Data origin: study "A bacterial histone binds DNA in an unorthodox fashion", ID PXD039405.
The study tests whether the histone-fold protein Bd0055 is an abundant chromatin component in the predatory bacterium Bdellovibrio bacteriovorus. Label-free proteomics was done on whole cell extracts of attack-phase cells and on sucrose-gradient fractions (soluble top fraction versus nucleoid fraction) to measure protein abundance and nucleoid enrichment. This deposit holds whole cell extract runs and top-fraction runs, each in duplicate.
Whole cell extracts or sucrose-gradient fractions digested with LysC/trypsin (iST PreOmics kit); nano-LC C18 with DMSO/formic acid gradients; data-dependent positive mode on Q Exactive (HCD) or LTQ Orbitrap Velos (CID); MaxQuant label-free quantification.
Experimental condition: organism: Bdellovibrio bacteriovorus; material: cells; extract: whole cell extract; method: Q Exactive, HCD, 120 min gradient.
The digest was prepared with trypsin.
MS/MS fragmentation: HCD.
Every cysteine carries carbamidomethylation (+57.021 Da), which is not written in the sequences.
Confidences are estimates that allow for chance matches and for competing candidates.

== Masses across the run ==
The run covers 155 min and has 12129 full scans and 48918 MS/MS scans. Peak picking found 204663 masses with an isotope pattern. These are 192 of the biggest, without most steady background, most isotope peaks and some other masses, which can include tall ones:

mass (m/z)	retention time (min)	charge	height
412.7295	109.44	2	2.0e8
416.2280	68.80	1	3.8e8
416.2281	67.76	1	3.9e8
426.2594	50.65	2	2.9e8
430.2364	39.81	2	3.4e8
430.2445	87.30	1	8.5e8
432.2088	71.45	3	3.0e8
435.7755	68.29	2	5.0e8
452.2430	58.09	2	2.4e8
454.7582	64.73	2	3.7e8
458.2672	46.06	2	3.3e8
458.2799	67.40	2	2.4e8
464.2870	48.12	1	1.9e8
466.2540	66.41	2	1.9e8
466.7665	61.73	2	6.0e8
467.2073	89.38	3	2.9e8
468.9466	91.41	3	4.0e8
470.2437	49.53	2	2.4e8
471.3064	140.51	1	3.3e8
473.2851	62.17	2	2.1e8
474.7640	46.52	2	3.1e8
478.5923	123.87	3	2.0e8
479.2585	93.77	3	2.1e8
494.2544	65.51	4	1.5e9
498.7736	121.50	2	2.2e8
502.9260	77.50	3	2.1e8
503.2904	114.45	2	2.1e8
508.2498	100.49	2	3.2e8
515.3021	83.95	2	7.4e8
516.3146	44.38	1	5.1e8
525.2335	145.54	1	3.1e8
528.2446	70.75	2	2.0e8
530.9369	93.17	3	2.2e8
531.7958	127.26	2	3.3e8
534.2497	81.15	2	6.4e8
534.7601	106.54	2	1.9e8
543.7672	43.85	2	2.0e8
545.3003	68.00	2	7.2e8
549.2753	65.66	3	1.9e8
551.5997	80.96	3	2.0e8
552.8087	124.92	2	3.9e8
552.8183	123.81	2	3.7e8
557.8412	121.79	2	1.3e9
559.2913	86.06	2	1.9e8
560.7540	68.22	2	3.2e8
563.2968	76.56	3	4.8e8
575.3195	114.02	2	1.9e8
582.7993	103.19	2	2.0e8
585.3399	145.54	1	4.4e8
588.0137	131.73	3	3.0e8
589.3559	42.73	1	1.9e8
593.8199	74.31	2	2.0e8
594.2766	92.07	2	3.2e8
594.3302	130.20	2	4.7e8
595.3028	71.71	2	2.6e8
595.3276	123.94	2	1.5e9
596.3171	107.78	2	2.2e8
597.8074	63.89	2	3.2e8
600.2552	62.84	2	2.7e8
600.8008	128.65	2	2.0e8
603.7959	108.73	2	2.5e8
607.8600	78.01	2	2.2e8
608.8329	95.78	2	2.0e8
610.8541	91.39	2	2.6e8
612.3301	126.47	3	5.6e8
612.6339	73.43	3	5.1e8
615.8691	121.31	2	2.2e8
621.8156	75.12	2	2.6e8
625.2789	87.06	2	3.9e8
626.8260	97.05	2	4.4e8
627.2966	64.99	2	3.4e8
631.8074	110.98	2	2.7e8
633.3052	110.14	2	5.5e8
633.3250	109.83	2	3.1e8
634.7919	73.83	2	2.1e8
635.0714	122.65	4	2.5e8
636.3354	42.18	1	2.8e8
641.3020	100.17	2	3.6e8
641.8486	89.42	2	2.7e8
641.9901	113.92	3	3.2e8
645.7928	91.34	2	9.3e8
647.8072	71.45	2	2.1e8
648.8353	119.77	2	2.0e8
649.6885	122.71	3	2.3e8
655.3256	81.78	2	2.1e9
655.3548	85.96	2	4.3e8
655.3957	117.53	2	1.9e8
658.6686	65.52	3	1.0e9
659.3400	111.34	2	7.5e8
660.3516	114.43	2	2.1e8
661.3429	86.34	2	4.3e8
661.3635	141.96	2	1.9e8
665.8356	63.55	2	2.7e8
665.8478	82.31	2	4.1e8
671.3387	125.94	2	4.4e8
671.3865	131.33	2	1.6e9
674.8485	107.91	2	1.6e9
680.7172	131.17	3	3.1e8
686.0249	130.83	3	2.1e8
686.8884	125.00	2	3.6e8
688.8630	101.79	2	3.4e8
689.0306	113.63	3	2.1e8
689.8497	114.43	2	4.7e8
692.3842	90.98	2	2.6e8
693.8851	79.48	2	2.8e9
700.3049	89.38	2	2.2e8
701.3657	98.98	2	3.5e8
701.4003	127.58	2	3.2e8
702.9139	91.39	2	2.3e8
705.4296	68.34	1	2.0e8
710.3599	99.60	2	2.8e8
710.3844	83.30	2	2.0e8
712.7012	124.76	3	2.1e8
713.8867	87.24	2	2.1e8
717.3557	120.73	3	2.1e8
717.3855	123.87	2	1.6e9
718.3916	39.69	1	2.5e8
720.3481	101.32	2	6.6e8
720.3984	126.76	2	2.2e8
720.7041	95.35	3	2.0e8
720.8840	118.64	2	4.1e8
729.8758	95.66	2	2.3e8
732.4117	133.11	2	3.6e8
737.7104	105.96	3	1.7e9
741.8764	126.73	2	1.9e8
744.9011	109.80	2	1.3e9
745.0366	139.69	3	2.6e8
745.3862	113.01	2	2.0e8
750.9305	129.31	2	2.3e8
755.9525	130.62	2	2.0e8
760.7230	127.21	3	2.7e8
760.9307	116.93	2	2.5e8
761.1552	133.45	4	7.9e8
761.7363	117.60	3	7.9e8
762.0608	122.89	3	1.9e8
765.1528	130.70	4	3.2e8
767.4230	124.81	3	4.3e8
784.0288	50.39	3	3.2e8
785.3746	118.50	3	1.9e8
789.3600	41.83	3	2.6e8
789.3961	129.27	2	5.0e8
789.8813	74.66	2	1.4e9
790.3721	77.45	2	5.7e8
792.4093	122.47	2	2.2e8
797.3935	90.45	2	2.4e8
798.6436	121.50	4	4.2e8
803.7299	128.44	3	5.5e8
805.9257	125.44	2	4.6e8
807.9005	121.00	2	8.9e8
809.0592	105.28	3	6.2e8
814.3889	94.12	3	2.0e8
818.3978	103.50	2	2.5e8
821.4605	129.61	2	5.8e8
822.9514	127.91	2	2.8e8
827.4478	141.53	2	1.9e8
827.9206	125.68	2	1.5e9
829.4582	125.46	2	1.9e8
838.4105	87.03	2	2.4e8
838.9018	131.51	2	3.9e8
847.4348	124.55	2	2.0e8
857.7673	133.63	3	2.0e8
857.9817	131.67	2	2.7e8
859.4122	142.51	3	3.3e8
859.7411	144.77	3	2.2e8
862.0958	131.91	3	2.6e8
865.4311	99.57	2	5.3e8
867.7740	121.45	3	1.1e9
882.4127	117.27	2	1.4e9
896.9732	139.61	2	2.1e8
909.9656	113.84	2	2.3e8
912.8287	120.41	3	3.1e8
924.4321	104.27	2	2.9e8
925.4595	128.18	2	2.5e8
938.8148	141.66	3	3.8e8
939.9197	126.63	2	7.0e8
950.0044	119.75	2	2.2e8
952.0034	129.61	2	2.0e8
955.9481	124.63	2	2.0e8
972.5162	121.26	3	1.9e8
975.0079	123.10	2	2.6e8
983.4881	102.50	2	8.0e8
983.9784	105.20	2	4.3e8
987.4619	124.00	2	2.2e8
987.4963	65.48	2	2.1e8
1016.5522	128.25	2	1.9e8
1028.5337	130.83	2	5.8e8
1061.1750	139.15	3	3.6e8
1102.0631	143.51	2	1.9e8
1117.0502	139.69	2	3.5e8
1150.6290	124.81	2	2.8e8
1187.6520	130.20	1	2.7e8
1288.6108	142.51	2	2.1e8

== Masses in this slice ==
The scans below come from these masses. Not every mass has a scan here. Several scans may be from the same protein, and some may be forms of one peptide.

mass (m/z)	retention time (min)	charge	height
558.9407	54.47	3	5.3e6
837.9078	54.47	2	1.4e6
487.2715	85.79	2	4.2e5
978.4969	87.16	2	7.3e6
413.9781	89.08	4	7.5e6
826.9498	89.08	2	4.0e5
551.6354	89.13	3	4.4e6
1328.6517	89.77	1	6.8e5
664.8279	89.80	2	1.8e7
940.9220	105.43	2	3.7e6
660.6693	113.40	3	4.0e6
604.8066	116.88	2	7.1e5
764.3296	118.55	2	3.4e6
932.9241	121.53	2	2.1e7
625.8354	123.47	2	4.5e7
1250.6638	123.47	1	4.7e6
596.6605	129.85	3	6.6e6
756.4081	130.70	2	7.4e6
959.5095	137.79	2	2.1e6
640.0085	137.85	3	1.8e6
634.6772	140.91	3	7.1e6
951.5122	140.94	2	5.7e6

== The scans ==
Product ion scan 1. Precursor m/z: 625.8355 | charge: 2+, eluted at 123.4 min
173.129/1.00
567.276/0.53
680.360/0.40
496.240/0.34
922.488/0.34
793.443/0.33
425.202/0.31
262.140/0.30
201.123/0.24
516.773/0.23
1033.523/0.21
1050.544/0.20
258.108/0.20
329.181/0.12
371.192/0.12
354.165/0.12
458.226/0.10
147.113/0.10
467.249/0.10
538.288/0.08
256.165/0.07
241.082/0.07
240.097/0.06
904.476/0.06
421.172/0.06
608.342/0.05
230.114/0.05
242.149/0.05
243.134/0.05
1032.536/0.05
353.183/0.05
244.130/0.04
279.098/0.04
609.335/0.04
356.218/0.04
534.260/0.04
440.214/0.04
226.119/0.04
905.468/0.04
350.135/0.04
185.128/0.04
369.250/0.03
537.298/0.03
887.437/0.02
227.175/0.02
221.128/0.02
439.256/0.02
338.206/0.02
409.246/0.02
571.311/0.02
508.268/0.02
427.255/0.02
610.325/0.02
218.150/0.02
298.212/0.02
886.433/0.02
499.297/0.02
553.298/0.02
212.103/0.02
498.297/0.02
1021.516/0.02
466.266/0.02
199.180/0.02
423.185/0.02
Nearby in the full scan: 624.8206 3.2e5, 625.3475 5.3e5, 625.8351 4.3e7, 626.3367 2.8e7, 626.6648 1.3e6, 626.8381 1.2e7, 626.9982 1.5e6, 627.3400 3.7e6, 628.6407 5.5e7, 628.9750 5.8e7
Interpretation: SLQELLAAYDK
Chance of being right: 99%
Alternative assignments: nothing close
Protein: Putative inactivated Zn-dependent peptidase, PMBA ortholog (pmbA, Q6MPA0)
Peaks accounted for: y1 147.11, a2 173.13, int. LA 185.13, int. LL-CO 199.18, b2 201.12, int. LL 227.18, int. QE-CO 230.11, int. QE-H2O 240.10, int. LQ 242.15, int. EL 243.13, y2-H2O 244.13, int. LAA 256.17, int. QE 258.11, y2 262.14, int. YD 279.10, int. LLA 298.21, b3 329.18, int. ELL-H2O 338.21, int. AYD 350.14, int. LQE-H2O 353.18, int. ELL 356.22, int. LLAA 369.25, int. LQE 371.19, int. AAYD 421.17, y3 425.20, int. ELLA 427.26, b4-H2O 440.21, b4 458.23, y4 496.24, y9-H2O++ 516.77, b5-H2O 553.30, y5 567.28, b5 571.31, y6 680.36, y7 793.44, y8-H2O 904.48, y8-NH3 905.47, y8 922.49, y9-H2O 1032.54, y9-NH3 1033.52, y9 1050.54

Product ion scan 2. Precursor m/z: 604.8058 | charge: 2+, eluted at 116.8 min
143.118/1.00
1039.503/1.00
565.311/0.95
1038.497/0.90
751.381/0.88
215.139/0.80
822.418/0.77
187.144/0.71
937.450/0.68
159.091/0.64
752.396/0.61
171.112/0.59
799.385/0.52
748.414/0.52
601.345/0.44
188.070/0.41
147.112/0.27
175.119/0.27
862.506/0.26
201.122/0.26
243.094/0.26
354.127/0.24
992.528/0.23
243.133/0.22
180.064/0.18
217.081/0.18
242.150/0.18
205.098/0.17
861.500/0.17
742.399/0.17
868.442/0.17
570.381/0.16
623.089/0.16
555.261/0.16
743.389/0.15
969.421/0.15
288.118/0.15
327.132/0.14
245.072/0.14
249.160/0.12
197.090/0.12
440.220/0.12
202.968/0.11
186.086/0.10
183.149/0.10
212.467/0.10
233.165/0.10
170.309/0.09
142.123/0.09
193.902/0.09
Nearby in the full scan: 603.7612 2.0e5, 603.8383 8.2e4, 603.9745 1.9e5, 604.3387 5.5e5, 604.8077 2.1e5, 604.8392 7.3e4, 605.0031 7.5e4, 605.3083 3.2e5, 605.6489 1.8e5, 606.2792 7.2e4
Interpretation: AVTDAWTAAFR
Chance of being right: 99%
Alternative assignments: nothing close
Protein: Probable lipid II flippase MurJ (murJ, Q8VNZ2)
Peaks accounted for: a2 143.12, imm W 159.09, b2 171.11, y1 175.12, int. TDA 288.12, y5 565.31, y6 751.38, y7 822.42, y8 937.45, y9 1038.50, y9 iso1 1039.50

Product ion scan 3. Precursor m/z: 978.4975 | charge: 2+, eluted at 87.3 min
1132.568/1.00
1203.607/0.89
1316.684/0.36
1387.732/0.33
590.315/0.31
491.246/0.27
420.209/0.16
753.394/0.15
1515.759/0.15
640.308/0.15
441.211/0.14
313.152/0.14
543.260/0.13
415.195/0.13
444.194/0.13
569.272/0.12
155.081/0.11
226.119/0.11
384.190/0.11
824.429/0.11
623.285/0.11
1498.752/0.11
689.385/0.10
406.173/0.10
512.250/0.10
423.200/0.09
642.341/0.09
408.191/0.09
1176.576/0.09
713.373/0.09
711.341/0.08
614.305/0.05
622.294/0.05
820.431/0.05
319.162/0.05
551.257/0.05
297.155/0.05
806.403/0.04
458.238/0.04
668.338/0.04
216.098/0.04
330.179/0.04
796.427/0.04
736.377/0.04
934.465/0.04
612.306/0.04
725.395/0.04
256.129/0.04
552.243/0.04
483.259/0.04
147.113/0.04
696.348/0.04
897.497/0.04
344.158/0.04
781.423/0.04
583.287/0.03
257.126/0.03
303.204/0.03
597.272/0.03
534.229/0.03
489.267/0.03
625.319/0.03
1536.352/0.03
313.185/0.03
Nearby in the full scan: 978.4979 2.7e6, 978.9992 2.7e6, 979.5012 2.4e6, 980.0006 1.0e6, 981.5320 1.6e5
Interpretation: GPASQQAIAPTNMVVATGDK
Chance of being right: 99%
Alternative assignments: nothing close
Protein: Putative inactivated Zn-dependent peptidase, PMBA ortholog (pmbA, Q6MPA0)
Peaks accounted for: y1 147.11, b2 155.08, int. SQ 216.10, b3 226.12, int. PAS 256.13, int. QQ 257.13, b4 313.15, int. QAI 313.19, y3 319.16, int. SQQ 344.16, int. PASQ 384.19, int. ASQQ 415.20, y4 420.21, b5-H2O 423.20, b5 441.21, int. PTNM 444.19, y5 491.25, int. PASQQ 512.25, int. PTNMV 543.26, b6-H2O 551.26, b6-NH3 552.24, b6 569.27, int. PASQQA 583.29, y6 590.32, b7-H2O 622.29, b7-NH3 623.29, b7 640.31, y7 689.39, a8 725.40, b8 753.39, y8 820.43, b9 824.43, y9 934.47, y11 1132.57, y12 1203.61, y13 1316.68, y14 1387.73, y15-NH3 1498.75

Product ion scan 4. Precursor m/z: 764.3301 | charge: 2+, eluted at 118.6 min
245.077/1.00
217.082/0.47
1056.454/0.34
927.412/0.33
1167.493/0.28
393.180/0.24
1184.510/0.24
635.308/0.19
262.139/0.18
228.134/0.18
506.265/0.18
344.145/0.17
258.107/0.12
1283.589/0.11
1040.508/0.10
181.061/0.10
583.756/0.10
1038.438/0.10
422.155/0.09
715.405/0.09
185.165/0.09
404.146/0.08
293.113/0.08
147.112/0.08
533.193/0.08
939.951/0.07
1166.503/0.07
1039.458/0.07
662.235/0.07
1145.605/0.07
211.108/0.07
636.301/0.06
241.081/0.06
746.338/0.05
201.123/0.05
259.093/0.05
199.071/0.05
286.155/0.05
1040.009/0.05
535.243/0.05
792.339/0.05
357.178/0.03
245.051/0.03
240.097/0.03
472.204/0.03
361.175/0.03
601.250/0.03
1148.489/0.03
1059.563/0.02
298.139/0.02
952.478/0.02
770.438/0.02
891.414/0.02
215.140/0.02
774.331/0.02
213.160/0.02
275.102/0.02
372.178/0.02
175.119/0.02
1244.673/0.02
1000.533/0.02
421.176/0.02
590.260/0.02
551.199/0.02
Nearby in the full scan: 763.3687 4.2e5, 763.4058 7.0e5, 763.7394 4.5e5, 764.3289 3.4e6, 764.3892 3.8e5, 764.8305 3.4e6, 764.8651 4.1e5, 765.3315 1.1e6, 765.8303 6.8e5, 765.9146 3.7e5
Interpretation: DEVQEYEELMDK
Chance of being right: 99%
Alternative assignments: nothing close
Protein: Microtubule binding protein (Bd1167, Q6MNS1)
Peaks accounted for: y1 147.11, a2 217.08, int. VQ 228.13, int. QE-H2O 240.10, int. EE-H2O 241.08, b2 245.08, int. QE 258.11, int. EE 259.09, y2 262.14, int. EY-H2O 275.10, int. EY 293.11, b3 344.15, int. EVQ 357.18, int. EEL 372.18, y3 393.18, int. EYE-H2O 404.15, int. EYE 422.16, b4 472.20, y4 506.27, int. YEEL 535.24, int. EYEE 551.20, y9-H2O++ 583.76, b5 601.25, y5 635.31, y6-H2O 746.34, y7 927.41, y8-H2O 1038.44, y8 1056.45, y9-H2O 1166.50, y9-NH3 1167.49, y9 1184.51, y10 1283.59

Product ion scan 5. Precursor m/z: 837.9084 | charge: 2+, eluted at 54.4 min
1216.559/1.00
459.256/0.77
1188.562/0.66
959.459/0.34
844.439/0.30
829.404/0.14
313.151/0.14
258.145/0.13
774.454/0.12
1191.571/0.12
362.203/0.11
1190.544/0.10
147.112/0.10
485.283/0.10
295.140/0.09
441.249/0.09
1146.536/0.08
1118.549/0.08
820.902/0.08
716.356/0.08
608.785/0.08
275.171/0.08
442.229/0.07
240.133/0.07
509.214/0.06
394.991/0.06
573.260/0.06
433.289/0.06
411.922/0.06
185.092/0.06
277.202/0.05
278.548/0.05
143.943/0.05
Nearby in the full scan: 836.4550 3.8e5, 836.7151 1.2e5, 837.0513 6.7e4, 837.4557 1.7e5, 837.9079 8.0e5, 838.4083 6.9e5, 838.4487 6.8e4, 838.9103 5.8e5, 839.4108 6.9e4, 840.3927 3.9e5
Interpretation: GTAVRPFDDEGAPSQK
Chance of being right: 99%
Alternative assignments: nothing close
Protein: Putative inactivated Zn-dependent peptidase, PMBA ortholog (pmbA, Q6MPA0)
Peaks accounted for: y1 147.11, int. PS 185.09, y2-NH3 258.15, y2 275.17, int. PSQ-H2O 295.14, int. PSQ 313.15, y3 362.20, y4-H2O 441.25, y4-NH3 442.23, y4 459.26, b5 485.28, b11++ 573.26, b12++ 608.79, y7 716.36, b8 844.44, b9 959.46, a12 1188.56, b12 1216.56

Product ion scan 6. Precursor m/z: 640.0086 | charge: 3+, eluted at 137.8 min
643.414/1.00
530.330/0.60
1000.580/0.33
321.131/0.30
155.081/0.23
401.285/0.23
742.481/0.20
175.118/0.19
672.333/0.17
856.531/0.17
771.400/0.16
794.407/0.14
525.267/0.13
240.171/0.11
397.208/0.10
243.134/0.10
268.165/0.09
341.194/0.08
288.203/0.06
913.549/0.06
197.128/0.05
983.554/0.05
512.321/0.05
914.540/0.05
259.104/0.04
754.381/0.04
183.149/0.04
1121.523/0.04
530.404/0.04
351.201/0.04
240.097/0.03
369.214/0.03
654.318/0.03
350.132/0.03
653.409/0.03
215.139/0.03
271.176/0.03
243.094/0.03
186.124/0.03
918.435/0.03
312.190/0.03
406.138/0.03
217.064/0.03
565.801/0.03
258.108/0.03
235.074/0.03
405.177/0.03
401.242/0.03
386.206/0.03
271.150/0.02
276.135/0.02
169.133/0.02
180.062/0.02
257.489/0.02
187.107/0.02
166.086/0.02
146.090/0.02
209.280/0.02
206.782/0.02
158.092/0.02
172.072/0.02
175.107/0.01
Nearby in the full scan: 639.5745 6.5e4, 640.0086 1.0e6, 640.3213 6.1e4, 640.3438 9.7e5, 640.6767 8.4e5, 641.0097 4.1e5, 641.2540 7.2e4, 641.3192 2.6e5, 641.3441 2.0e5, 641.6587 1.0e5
Interpretation: GPIEQFVM[+15.9949]SGNVLELLR
Chance of being right: 99%
Alternative assignments: nothing close
Protein: Putative inactivated Zn-dependent peptidase, PMBA ortholog (pmbA, Q6MPA0)
Peaks accounted for: b2 155.08, y1-NH3 158.09, int. GN 172.07, y1 175.12, int. IE-CO 215.14, int. M[+15.9949]S-H2O 217.06, int. M[+15.9949]S 235.07, int. EQ-H2O 240.10, a3 240.17, int. IE 243.13, int. EQ 258.11, int. SGN 259.10, b3 268.17, y2-NH3 271.18, int. QF 276.14, y2 288.20, a4 369.21, b4 397.21, y3 401.29, int. EQF 405.18, int. M[+15.9949]SGN 406.14, y4-H2O 512.32, b5 525.27, y4 530.33, y10-NH3++ 565.80, y5 643.41, b6-H2O 654.32, b6 672.33, y6 742.48, b7-NH3 754.38, b7 771.40, y7 856.53, y8 913.55, b8 918.44, y9-NH3 983.55, y9 1000.58

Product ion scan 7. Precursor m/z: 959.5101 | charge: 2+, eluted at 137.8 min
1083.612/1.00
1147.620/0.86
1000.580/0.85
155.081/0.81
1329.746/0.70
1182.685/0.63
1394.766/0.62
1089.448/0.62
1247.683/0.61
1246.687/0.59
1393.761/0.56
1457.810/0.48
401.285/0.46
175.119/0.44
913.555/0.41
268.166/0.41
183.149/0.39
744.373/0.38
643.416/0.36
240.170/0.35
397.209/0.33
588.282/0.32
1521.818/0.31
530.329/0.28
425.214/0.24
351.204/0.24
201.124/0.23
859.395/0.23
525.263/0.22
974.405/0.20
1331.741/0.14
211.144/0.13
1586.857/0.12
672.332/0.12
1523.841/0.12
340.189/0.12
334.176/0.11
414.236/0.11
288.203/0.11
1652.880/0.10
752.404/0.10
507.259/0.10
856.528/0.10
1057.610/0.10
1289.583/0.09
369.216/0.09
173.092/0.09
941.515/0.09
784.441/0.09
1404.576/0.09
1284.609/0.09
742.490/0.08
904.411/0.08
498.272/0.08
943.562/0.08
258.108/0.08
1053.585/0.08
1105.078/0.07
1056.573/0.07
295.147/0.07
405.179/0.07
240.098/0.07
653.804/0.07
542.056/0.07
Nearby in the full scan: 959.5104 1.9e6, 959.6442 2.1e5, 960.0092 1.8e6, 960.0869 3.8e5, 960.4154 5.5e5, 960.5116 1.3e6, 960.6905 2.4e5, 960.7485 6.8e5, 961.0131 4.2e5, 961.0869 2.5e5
Same neutral mass as scan 6, in a different charge state and at about the same time. Shared peaks include that scan's y2, y3, y4, y5, y6, y7, y8 and y9.
Interpretation: GPIEQFVM[+15.9949]SGNVLELLR
Chance of being right: 99%
Alternative assignments: nothing close
Protein: Putative inactivated Zn-dependent peptidase, PMBA ortholog (pmbA, Q6MPA0)
Peaks accounted for: b2 155.08, y1 175.12, int. PI-CO 183.15, int. PI 211.14, int. EQ-H2O 240.10, a3 240.17, int. EQ 258.11, b3 268.17, y2 288.20, int. PIE 340.19, a4 369.22, b4 397.21, y3 401.29, int. EQF 405.18, b5-H2O 507.26, b5 525.26, y4 530.33, y5 643.42, b6 672.33, y6 742.49, y13-H2O++ 752.40, y7 856.53, y8 913.56, y9 1000.58, y10-CH4SO 1083.61, y10 1147.62, y11-CH4SO 1182.69, y11 1246.69, y11 iso1 1247.68, y12-CH4SO 1329.75, y12 1393.76, y12 iso1 1394.77, y13-CH4SO 1457.81, y13 1521.82, y14-CH4SO 1586.86

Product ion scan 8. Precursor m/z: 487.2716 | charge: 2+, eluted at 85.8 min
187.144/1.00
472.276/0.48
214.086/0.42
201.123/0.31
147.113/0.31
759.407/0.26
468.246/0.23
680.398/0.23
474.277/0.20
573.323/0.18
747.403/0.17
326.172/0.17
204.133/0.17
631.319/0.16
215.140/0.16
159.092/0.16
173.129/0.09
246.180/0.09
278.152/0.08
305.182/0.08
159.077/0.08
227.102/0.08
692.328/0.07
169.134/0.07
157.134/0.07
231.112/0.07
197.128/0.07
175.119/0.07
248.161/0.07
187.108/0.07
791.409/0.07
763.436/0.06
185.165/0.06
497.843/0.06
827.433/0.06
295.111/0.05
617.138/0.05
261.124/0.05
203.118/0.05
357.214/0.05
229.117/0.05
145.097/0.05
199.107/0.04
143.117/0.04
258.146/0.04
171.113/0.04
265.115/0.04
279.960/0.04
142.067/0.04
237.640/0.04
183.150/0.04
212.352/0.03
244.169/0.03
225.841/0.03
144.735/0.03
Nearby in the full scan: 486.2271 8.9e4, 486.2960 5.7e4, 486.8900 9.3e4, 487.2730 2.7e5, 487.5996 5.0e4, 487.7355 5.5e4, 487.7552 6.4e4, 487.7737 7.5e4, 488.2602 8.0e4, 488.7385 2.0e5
Interpretation: TLWTPEVK
Chance of being right: 98%
Alternative assignments: nothing close
Protein: Probable lipid II flippase MurJ (murJ, Q8VNZ2)
Peaks accounted for: y1 147.11, imm W 159.09, int. TP-CO 171.11, a2 187.14, b2-H2O 197.13, int. TP 199.11, int. EV-CO 201.12, b2 215.14, int. PE 227.10, int. EV 229.12, y2 246.18, int. PEV 326.17, y3-H2O 357.21, y4 472.28, y5 573.32, y6 759.41, b7 827.43

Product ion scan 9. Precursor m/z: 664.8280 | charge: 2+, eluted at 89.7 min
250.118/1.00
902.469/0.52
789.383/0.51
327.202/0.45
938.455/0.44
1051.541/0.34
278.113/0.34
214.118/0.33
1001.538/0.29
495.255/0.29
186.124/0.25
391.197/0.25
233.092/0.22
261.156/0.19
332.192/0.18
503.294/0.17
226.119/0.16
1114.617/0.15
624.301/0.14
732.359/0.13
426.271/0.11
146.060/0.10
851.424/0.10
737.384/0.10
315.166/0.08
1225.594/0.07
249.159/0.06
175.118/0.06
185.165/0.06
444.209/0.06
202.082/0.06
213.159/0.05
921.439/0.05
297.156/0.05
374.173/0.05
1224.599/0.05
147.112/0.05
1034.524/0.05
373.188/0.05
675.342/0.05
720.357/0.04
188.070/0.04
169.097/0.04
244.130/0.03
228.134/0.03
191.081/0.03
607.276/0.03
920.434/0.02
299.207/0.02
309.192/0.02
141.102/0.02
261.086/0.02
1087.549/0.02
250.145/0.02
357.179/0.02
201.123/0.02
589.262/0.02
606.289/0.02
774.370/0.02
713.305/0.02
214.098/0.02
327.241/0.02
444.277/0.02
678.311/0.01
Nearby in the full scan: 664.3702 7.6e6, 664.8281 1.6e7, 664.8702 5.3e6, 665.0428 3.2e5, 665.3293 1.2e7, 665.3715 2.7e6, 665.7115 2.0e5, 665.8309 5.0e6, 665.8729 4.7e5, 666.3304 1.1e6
Interpretation: NYLSNLEYANK
Chance of being right: 99%
Alternative assignments: nothing close
Protein: Putative inactivated Zn-dependent peptidase, PMBA ortholog (pmbA, Q6MPA0)
Peaks accounted for: y1 147.11, int. LS 201.12, int. SN 202.08, int. NL 228.13, y2-NH3 244.13, a2 250.12, b2-NH3 261.09, y2 261.16, b2 278.11, y3-NH3 315.17, y3 332.19, int. NLE 357.18, b3-H2O 373.19, b3-NH3 374.17, b3 391.20, int. SNLE 444.21, y4 495.26, y5-H2O 606.29, y5-NH3 607.28, y5 624.30, y6-NH3 720.36, y6 737.38, y7 851.42, y8 938.46, y9 1051.54
Probable second peptide in the scan: NVLVIGGGDGGTIR (2+, m/z 664.37): y1 175.12, b2 214.12, b3 327.20, b4 426.27, y5 503.29, y7 675.34, y8 732.36, y9 789.38, y10 902.47, y11 1001.54, y12 1114.62

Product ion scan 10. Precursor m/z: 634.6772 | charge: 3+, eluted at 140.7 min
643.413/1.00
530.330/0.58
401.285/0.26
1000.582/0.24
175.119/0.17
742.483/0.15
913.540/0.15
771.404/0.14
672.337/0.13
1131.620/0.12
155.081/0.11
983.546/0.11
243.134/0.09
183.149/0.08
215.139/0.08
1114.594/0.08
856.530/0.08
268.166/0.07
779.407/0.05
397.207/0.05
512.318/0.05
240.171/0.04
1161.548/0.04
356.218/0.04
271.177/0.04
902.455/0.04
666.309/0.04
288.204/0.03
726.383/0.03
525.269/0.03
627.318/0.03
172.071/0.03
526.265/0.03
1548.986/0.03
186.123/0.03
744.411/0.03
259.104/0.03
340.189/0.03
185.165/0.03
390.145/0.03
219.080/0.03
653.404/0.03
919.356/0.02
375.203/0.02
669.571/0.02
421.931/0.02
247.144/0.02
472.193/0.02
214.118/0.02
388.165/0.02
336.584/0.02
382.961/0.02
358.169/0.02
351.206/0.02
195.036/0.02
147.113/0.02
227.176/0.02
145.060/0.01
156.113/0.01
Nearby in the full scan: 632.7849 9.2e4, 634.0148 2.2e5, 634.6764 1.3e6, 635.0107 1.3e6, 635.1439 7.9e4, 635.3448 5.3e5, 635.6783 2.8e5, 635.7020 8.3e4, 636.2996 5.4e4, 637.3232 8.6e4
Relative to scan 6, the neutral mass is about 15.99 Da lighter. The peaks in common include that scan's y2, y3, y4, y5, y6, y7, y8 and y9.
Interpretation: GPIEQFVMSGNVLELLR
Chance of being right: 99%
Alternative assignments: nothing close
Protein: Putative inactivated Zn-dependent peptidase, PMBA ortholog (pmbA, Q6MPA0)
Peaks accounted for: int. SG 145.06, b2 155.08, int. GN 172.07, y1 175.12, int. NV-CO 186.12, int. NV 214.12, int. IE-CO 215.14, int. MS 219.08, int. LL 227.18, a3 240.17, int. IE 243.13, int. FV 247.14, int. SGN 259.10, b3 268.17, y2-NH3 271.18, y2 288.20, int. PIE 340.19, int. LEL 356.22, int. QFV 375.20, int. MSGN 390.15, b4 397.21, y3 401.29, y4-H2O 512.32, b5 525.27, y4 530.33, y5 643.41, b6 672.34, y6 742.48, y13-H2O++ 744.41, b7 771.40, y7 856.53, y8 913.54, y9-NH3 983.55, y9 1000.58, y10-NH3 1114.59, y10 1131.62

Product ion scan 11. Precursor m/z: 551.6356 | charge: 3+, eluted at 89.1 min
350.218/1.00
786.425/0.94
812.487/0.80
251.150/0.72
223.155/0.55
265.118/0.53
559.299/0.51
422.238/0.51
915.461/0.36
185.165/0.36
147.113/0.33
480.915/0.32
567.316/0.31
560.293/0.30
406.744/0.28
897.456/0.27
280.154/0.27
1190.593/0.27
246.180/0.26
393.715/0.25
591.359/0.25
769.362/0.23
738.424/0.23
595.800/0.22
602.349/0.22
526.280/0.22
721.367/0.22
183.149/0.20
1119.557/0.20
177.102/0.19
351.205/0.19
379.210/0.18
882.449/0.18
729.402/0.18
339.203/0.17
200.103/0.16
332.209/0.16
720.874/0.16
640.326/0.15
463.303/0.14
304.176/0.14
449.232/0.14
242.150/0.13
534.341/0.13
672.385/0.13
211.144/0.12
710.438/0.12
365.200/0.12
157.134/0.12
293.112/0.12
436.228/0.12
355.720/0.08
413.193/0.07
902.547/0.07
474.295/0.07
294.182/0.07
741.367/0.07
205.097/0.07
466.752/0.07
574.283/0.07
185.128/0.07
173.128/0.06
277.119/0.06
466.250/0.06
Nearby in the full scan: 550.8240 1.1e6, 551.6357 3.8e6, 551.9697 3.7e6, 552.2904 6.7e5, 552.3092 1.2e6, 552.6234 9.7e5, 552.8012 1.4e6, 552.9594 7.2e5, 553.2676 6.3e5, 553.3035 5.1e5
Interpretation: VIHLAGFEGGLHAGFK
Chance of being right: 99%
Alternative assignments: nothing close
Protein: Putative inactivated Zn-dependent peptidase, PMBA ortholog (pmbA, Q6MPA0)
Peaks accounted for: y1 147.11, int. LA-CO 157.13, int. GF-CO 177.10, int. LA 185.13, a2 185.17, int. GF 205.10, int. IH-CO 223.16, int. LAG 242.15, int. IH 251.15, int. FE 277.12, y5++ 280.15, y2 294.18, b3-H2O 332.21, b3 350.22, y3 351.21, y7++ 365.20, int. HLAG 379.21, y8++ 393.72, int. HAGF 413.19, y4 422.24, y9-H2O++ 449.23, b4 463.30, y14+++ 480.92, b5 534.34, y5 559.30, b6 591.36, y12++ 595.80, y6 672.39, a7 710.44, y14++ 720.87, y7 729.40, b7 738.42, y8 786.43, y9-H2O 897.46, y9 915.46, y11 1119.56, y12 1190.59

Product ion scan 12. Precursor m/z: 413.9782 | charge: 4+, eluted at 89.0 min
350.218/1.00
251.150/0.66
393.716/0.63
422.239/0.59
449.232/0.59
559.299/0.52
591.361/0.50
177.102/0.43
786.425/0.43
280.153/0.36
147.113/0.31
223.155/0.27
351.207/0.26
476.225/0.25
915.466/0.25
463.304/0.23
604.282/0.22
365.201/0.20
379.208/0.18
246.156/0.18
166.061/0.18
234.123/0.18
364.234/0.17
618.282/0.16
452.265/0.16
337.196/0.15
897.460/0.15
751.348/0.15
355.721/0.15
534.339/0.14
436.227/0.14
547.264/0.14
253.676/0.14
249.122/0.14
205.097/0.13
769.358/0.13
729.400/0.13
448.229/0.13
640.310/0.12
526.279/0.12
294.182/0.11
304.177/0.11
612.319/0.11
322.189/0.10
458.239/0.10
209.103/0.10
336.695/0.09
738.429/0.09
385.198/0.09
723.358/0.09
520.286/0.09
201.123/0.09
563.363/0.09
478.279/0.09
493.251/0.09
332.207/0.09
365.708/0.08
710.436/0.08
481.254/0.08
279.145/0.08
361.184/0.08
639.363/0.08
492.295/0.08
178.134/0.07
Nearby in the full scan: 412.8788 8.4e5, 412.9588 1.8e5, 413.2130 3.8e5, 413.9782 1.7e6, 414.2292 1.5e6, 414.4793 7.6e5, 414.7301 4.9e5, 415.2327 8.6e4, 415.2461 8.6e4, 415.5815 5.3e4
The same neutral mass as scan 11, at another charge and at about the same time. The peaks in common include scan 11's y2, y4, y5, y5++, y7, y8, y8++ and y9.
Interpretation: VIHLAGFEGGLHAGFK
Chance of being right: 99%
Alternative assignments: nothing close
Protein: Putative inactivated Zn-dependent peptidase, PMBA ortholog (pmbA, Q6MPA0)
Peaks accounted for: y1 147.11, int. GF-CO 177.10, int. GF 205.10, int. HA 209.10, int. IH-CO 223.16, int. IH 251.15, y5++ 280.15, y2 294.18, int. HLA 322.19, b3-H2O 332.21, y6++ 336.70, b3 350.22, int. IHL 364.23, int. HLAG 379.21, y8++ 393.72, y4 422.24, y9-H2O++ 449.23, y9++ 458.24, b4 463.30, b5 534.34, y5 559.30, a6 563.36, b6 591.36, a7 710.44, y7 729.40, b7 738.43, y8 786.43, y9-H2O 897.46, y9 915.47

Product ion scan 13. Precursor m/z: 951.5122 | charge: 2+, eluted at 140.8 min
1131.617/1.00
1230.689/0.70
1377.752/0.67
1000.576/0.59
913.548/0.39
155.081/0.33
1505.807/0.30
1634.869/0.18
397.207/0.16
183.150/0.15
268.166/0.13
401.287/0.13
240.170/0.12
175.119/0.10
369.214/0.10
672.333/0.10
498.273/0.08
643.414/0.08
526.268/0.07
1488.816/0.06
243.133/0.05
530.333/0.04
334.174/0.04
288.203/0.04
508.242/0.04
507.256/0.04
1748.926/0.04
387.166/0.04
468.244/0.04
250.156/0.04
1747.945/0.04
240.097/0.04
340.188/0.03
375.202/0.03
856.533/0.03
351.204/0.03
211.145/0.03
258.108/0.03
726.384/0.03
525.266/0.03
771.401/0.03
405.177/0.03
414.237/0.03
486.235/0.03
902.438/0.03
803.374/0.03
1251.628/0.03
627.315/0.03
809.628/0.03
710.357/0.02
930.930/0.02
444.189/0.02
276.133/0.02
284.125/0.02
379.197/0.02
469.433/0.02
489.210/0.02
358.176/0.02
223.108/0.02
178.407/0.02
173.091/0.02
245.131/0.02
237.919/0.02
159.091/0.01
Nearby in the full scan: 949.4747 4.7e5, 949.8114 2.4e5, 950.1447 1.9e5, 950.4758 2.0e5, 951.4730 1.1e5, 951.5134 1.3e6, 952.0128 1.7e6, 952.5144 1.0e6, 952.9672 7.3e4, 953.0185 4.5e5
Same neutral mass as scan 10, in a different charge state and at about the same time. Shared peaks include scan 10's y2, y3, y4, y5, y7, y8, y9 and y10.
Interpretation: GPIEQFVMSGNVLELLR
Chance of being right: 99%
Alternative assignments: nothing close
Protein: Putative inactivated Zn-dependent peptidase, PMBA ortholog (pmbA, Q6MPA0)
Peaks accounted for: b2 155.08, y1 175.12, int. PI-CO 183.15, int. PI 211.15, int. EQ-H2O 240.10, a3 240.17, int. IE 243.13, b3-H2O 250.16, int. EQ 258.11, b3 268.17, int. QF 276.13, y2 288.20, int. PIE 340.19, a4 369.21, int. QFV 375.20, b4-H2O 379.20, int. EQF-H2O 387.17, b4 397.21, y3 401.29, int. EQF 405.18, int. PIEQ 468.24, b5-H2O 507.26, b5-NH3 508.24, b5 525.27, y4 530.33, y5 643.41, b6 672.33, b7 771.40, y7 856.53, b8 902.44, y8 913.55, y9 1000.58, y10 1131.62, y11 1230.69, y12 1377.75, y13 1505.81, y14 1634.87, y15 1747.95

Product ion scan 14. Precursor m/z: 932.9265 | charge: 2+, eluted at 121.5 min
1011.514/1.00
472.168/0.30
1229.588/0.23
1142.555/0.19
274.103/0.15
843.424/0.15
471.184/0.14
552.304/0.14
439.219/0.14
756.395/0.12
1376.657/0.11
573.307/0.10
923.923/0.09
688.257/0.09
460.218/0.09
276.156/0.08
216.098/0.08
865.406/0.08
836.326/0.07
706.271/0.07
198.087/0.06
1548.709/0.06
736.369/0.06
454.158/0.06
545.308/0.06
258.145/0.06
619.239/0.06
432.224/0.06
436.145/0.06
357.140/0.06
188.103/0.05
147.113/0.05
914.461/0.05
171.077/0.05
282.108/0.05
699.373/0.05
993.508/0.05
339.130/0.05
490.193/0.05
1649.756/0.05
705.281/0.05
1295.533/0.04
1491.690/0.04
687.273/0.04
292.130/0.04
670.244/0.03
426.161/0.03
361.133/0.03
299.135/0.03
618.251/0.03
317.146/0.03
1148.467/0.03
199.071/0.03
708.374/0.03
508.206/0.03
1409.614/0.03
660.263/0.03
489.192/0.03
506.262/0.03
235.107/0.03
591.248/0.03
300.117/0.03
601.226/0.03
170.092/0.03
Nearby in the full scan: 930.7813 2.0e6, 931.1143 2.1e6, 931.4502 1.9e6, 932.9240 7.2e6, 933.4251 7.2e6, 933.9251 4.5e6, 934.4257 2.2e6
Interpretation: QSTGDFSMPASGFLYEK
Chance of being right: 99%
Alternative assignments: nothing close
Protein: Putative inactivated Zn-dependent peptidase, PMBA ortholog (pmbA, Q6MPA0)
Peaks accounted for: y1 147.11, a2 188.10, b2-H2O 198.09, b2-NH3 199.07, b2 216.10, int. FS 235.11, y2-H2O 258.15, int. TGD 274.10, y2 276.16, int. SGF 292.13, b3-H2O 299.14, b3-NH3 300.12, b3 317.15, b4-NH3 357.14, int. STGD 361.13, y3 439.22, int. PASGF 460.22, b5-H2O 471.18, b5-NH3 472.17, b5 489.19, y9++ 506.26, y4 552.30, int. PASGFL 573.31, b6-H2O 618.25, b6-NH3 619.24, y5 699.37, b7-H2O 705.28, b7-NH3 706.27, y6 756.40, b8-H2O 836.33, y7 843.42, y8 914.46, precursor-H2O++ 923.92, y9-H2O 993.51, y9 1011.51, y10 1142.56, b12-H2O 1148.47, y11 1229.59, b13-H2O 1295.53, y12 1376.66, b14-NH3 1409.61, y13 1491.69, y14 1548.71, y15 1649.76

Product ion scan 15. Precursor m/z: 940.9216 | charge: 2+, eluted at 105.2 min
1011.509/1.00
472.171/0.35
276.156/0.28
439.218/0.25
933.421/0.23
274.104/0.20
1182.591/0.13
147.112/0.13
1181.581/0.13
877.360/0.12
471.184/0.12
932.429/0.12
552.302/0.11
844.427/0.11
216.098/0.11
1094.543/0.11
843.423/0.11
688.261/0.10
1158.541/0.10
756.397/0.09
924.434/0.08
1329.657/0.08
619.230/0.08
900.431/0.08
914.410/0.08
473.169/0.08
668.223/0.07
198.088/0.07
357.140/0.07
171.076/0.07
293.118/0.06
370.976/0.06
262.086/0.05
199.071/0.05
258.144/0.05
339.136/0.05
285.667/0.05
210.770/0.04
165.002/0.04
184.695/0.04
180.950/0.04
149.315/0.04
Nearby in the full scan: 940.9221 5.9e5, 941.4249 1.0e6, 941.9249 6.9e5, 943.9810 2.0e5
Against scan 14, this peptide measures about 15.99 Da heavier. Shared peaks include scan 14's b2, y1, y2, y3, y4, y6, y7 and y9. Shifted by that mass: scan 14's y10 to 1158.54.
Interpretation: QSTGDFSM[+15.9949]PASGFLYEK
Chance of being right: 99%
Alternative assignments: nothing close
Protein: Putative inactivated Zn-dependent peptidase, PMBA ortholog (pmbA, Q6MPA0)
Peaks accounted for: y1 147.11, b2-H2O 198.09, b2-NH3 199.07, b2 216.10, y2-H2O 258.14, int. TGD 274.10, y2 276.16, b4-NH3 357.14, y3 439.22, b5-H2O 471.18, b5-NH3 472.17, y4 552.30, b6-NH3 619.23, y6 756.40, y7 843.42, y7 iso1 844.43, y9 1011.51, y10-CH4SO 1094.54, y10 1158.54, y11-CH4SO 1181.58, y11-CH4SO iso1 1182.59

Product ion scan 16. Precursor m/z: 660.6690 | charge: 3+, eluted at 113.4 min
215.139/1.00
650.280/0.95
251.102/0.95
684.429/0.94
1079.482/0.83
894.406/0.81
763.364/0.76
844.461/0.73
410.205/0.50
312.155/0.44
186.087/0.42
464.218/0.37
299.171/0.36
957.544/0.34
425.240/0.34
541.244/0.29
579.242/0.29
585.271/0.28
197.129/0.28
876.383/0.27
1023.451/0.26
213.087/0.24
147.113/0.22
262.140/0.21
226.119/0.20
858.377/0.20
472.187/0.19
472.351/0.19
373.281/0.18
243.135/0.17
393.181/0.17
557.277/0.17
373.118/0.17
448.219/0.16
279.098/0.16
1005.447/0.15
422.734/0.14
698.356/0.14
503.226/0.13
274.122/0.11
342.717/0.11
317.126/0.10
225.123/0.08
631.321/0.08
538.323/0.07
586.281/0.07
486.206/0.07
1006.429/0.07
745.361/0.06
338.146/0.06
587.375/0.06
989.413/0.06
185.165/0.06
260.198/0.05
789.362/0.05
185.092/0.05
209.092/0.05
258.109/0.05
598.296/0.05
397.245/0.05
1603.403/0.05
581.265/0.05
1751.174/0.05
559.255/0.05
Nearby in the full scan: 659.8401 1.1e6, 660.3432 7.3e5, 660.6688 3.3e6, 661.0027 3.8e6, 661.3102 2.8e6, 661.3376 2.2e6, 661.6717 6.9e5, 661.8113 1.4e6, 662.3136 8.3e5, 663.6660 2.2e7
Interpretation: DYNKPGNSFICPDVLIK
Chance of being right: 99%
Alternative assignments: nothing close
Protein: Putative inactivated Zn-dependent peptidase, PMBA ortholog (pmbA, Q6MPA0)
Peaks accounted for: y1 147.11, a2 251.10, y2 260.20, b2 279.10, int. PDV 312.16, y6++ 342.72, int. CPD 373.12, y3 373.28, y7++ 422.73, int. PDVL 425.24, int. CPDV 472.19, y4 472.35, int. ICPD 486.21, b4-H2O 503.23, int. PDVLI 538.32, y5 587.38, y6 684.43, b7 789.36, y7 844.46, b8-H2O 858.38, b8 876.38, y8 957.54, b9-H2O 1005.45, b9-NH3 1006.43, b9 1023.45

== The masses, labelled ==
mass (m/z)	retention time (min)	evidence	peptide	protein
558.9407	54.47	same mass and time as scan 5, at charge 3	GTAVRPFDDEGAPSQK	pmbA
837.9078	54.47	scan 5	GTAVRPFDDEGAPSQK	pmbA
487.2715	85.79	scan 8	TLWTPEVK	murJ
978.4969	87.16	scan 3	GPASQQAIAPTNMVVATGDK	pmbA
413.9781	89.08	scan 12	VIHLAGFEGGLHAGFK	pmbA
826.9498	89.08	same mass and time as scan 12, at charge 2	VIHLAGFEGGLHAGFK	pmbA
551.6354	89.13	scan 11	VIHLAGFEGGLHAGFK	pmbA
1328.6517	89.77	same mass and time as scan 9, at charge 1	NYLSNLEYANK	pmbA
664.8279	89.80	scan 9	NYLSNLEYANK	pmbA
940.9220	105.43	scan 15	QSTGDFSM[+15.9949]PASGFLYEK	pmbA
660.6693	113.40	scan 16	DYNKPGNSFICPDVLIK	pmbA
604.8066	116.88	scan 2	AVTDAWTAAFR	murJ
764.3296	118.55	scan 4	DEVQEYEELMDK	Microtubule binding protein (Q6MNS1)
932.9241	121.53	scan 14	QSTGDFSMPASGFLYEK	pmbA
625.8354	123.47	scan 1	SLQELLAAYDK	pmbA
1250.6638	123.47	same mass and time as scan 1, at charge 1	SLQELLAAYDK	pmbA
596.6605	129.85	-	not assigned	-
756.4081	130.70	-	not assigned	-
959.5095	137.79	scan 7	GPIEQFVM[+15.9949]SGNVLELLR	pmbA
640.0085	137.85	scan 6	GPIEQFVM[+15.9949]SGNVLELLR	pmbA
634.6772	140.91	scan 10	GPIEQFVMSGNVLELLR	pmbA
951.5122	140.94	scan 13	GPIEQFVMSGNVLELLR	pmbA

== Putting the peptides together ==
- Scans 1, 3, 5, 6, 7, 9, 10, 11, 12, 13, 14, 15 and 16: 8 peptides of Putative inactivated Zn-dependent peptidase, PMBA ortholog (pmbA, Q6MPA0). These scans cover residues 284-299, 310-320, 332-395, 400-416 and 424-440 of its 447 residues.
- Scans 2 and 8: 2 peptides of Probable lipid II flippase MurJ (murJ, Q8VNZ2). These scans cover residues 47-57 and 233-240 of its 523 residues.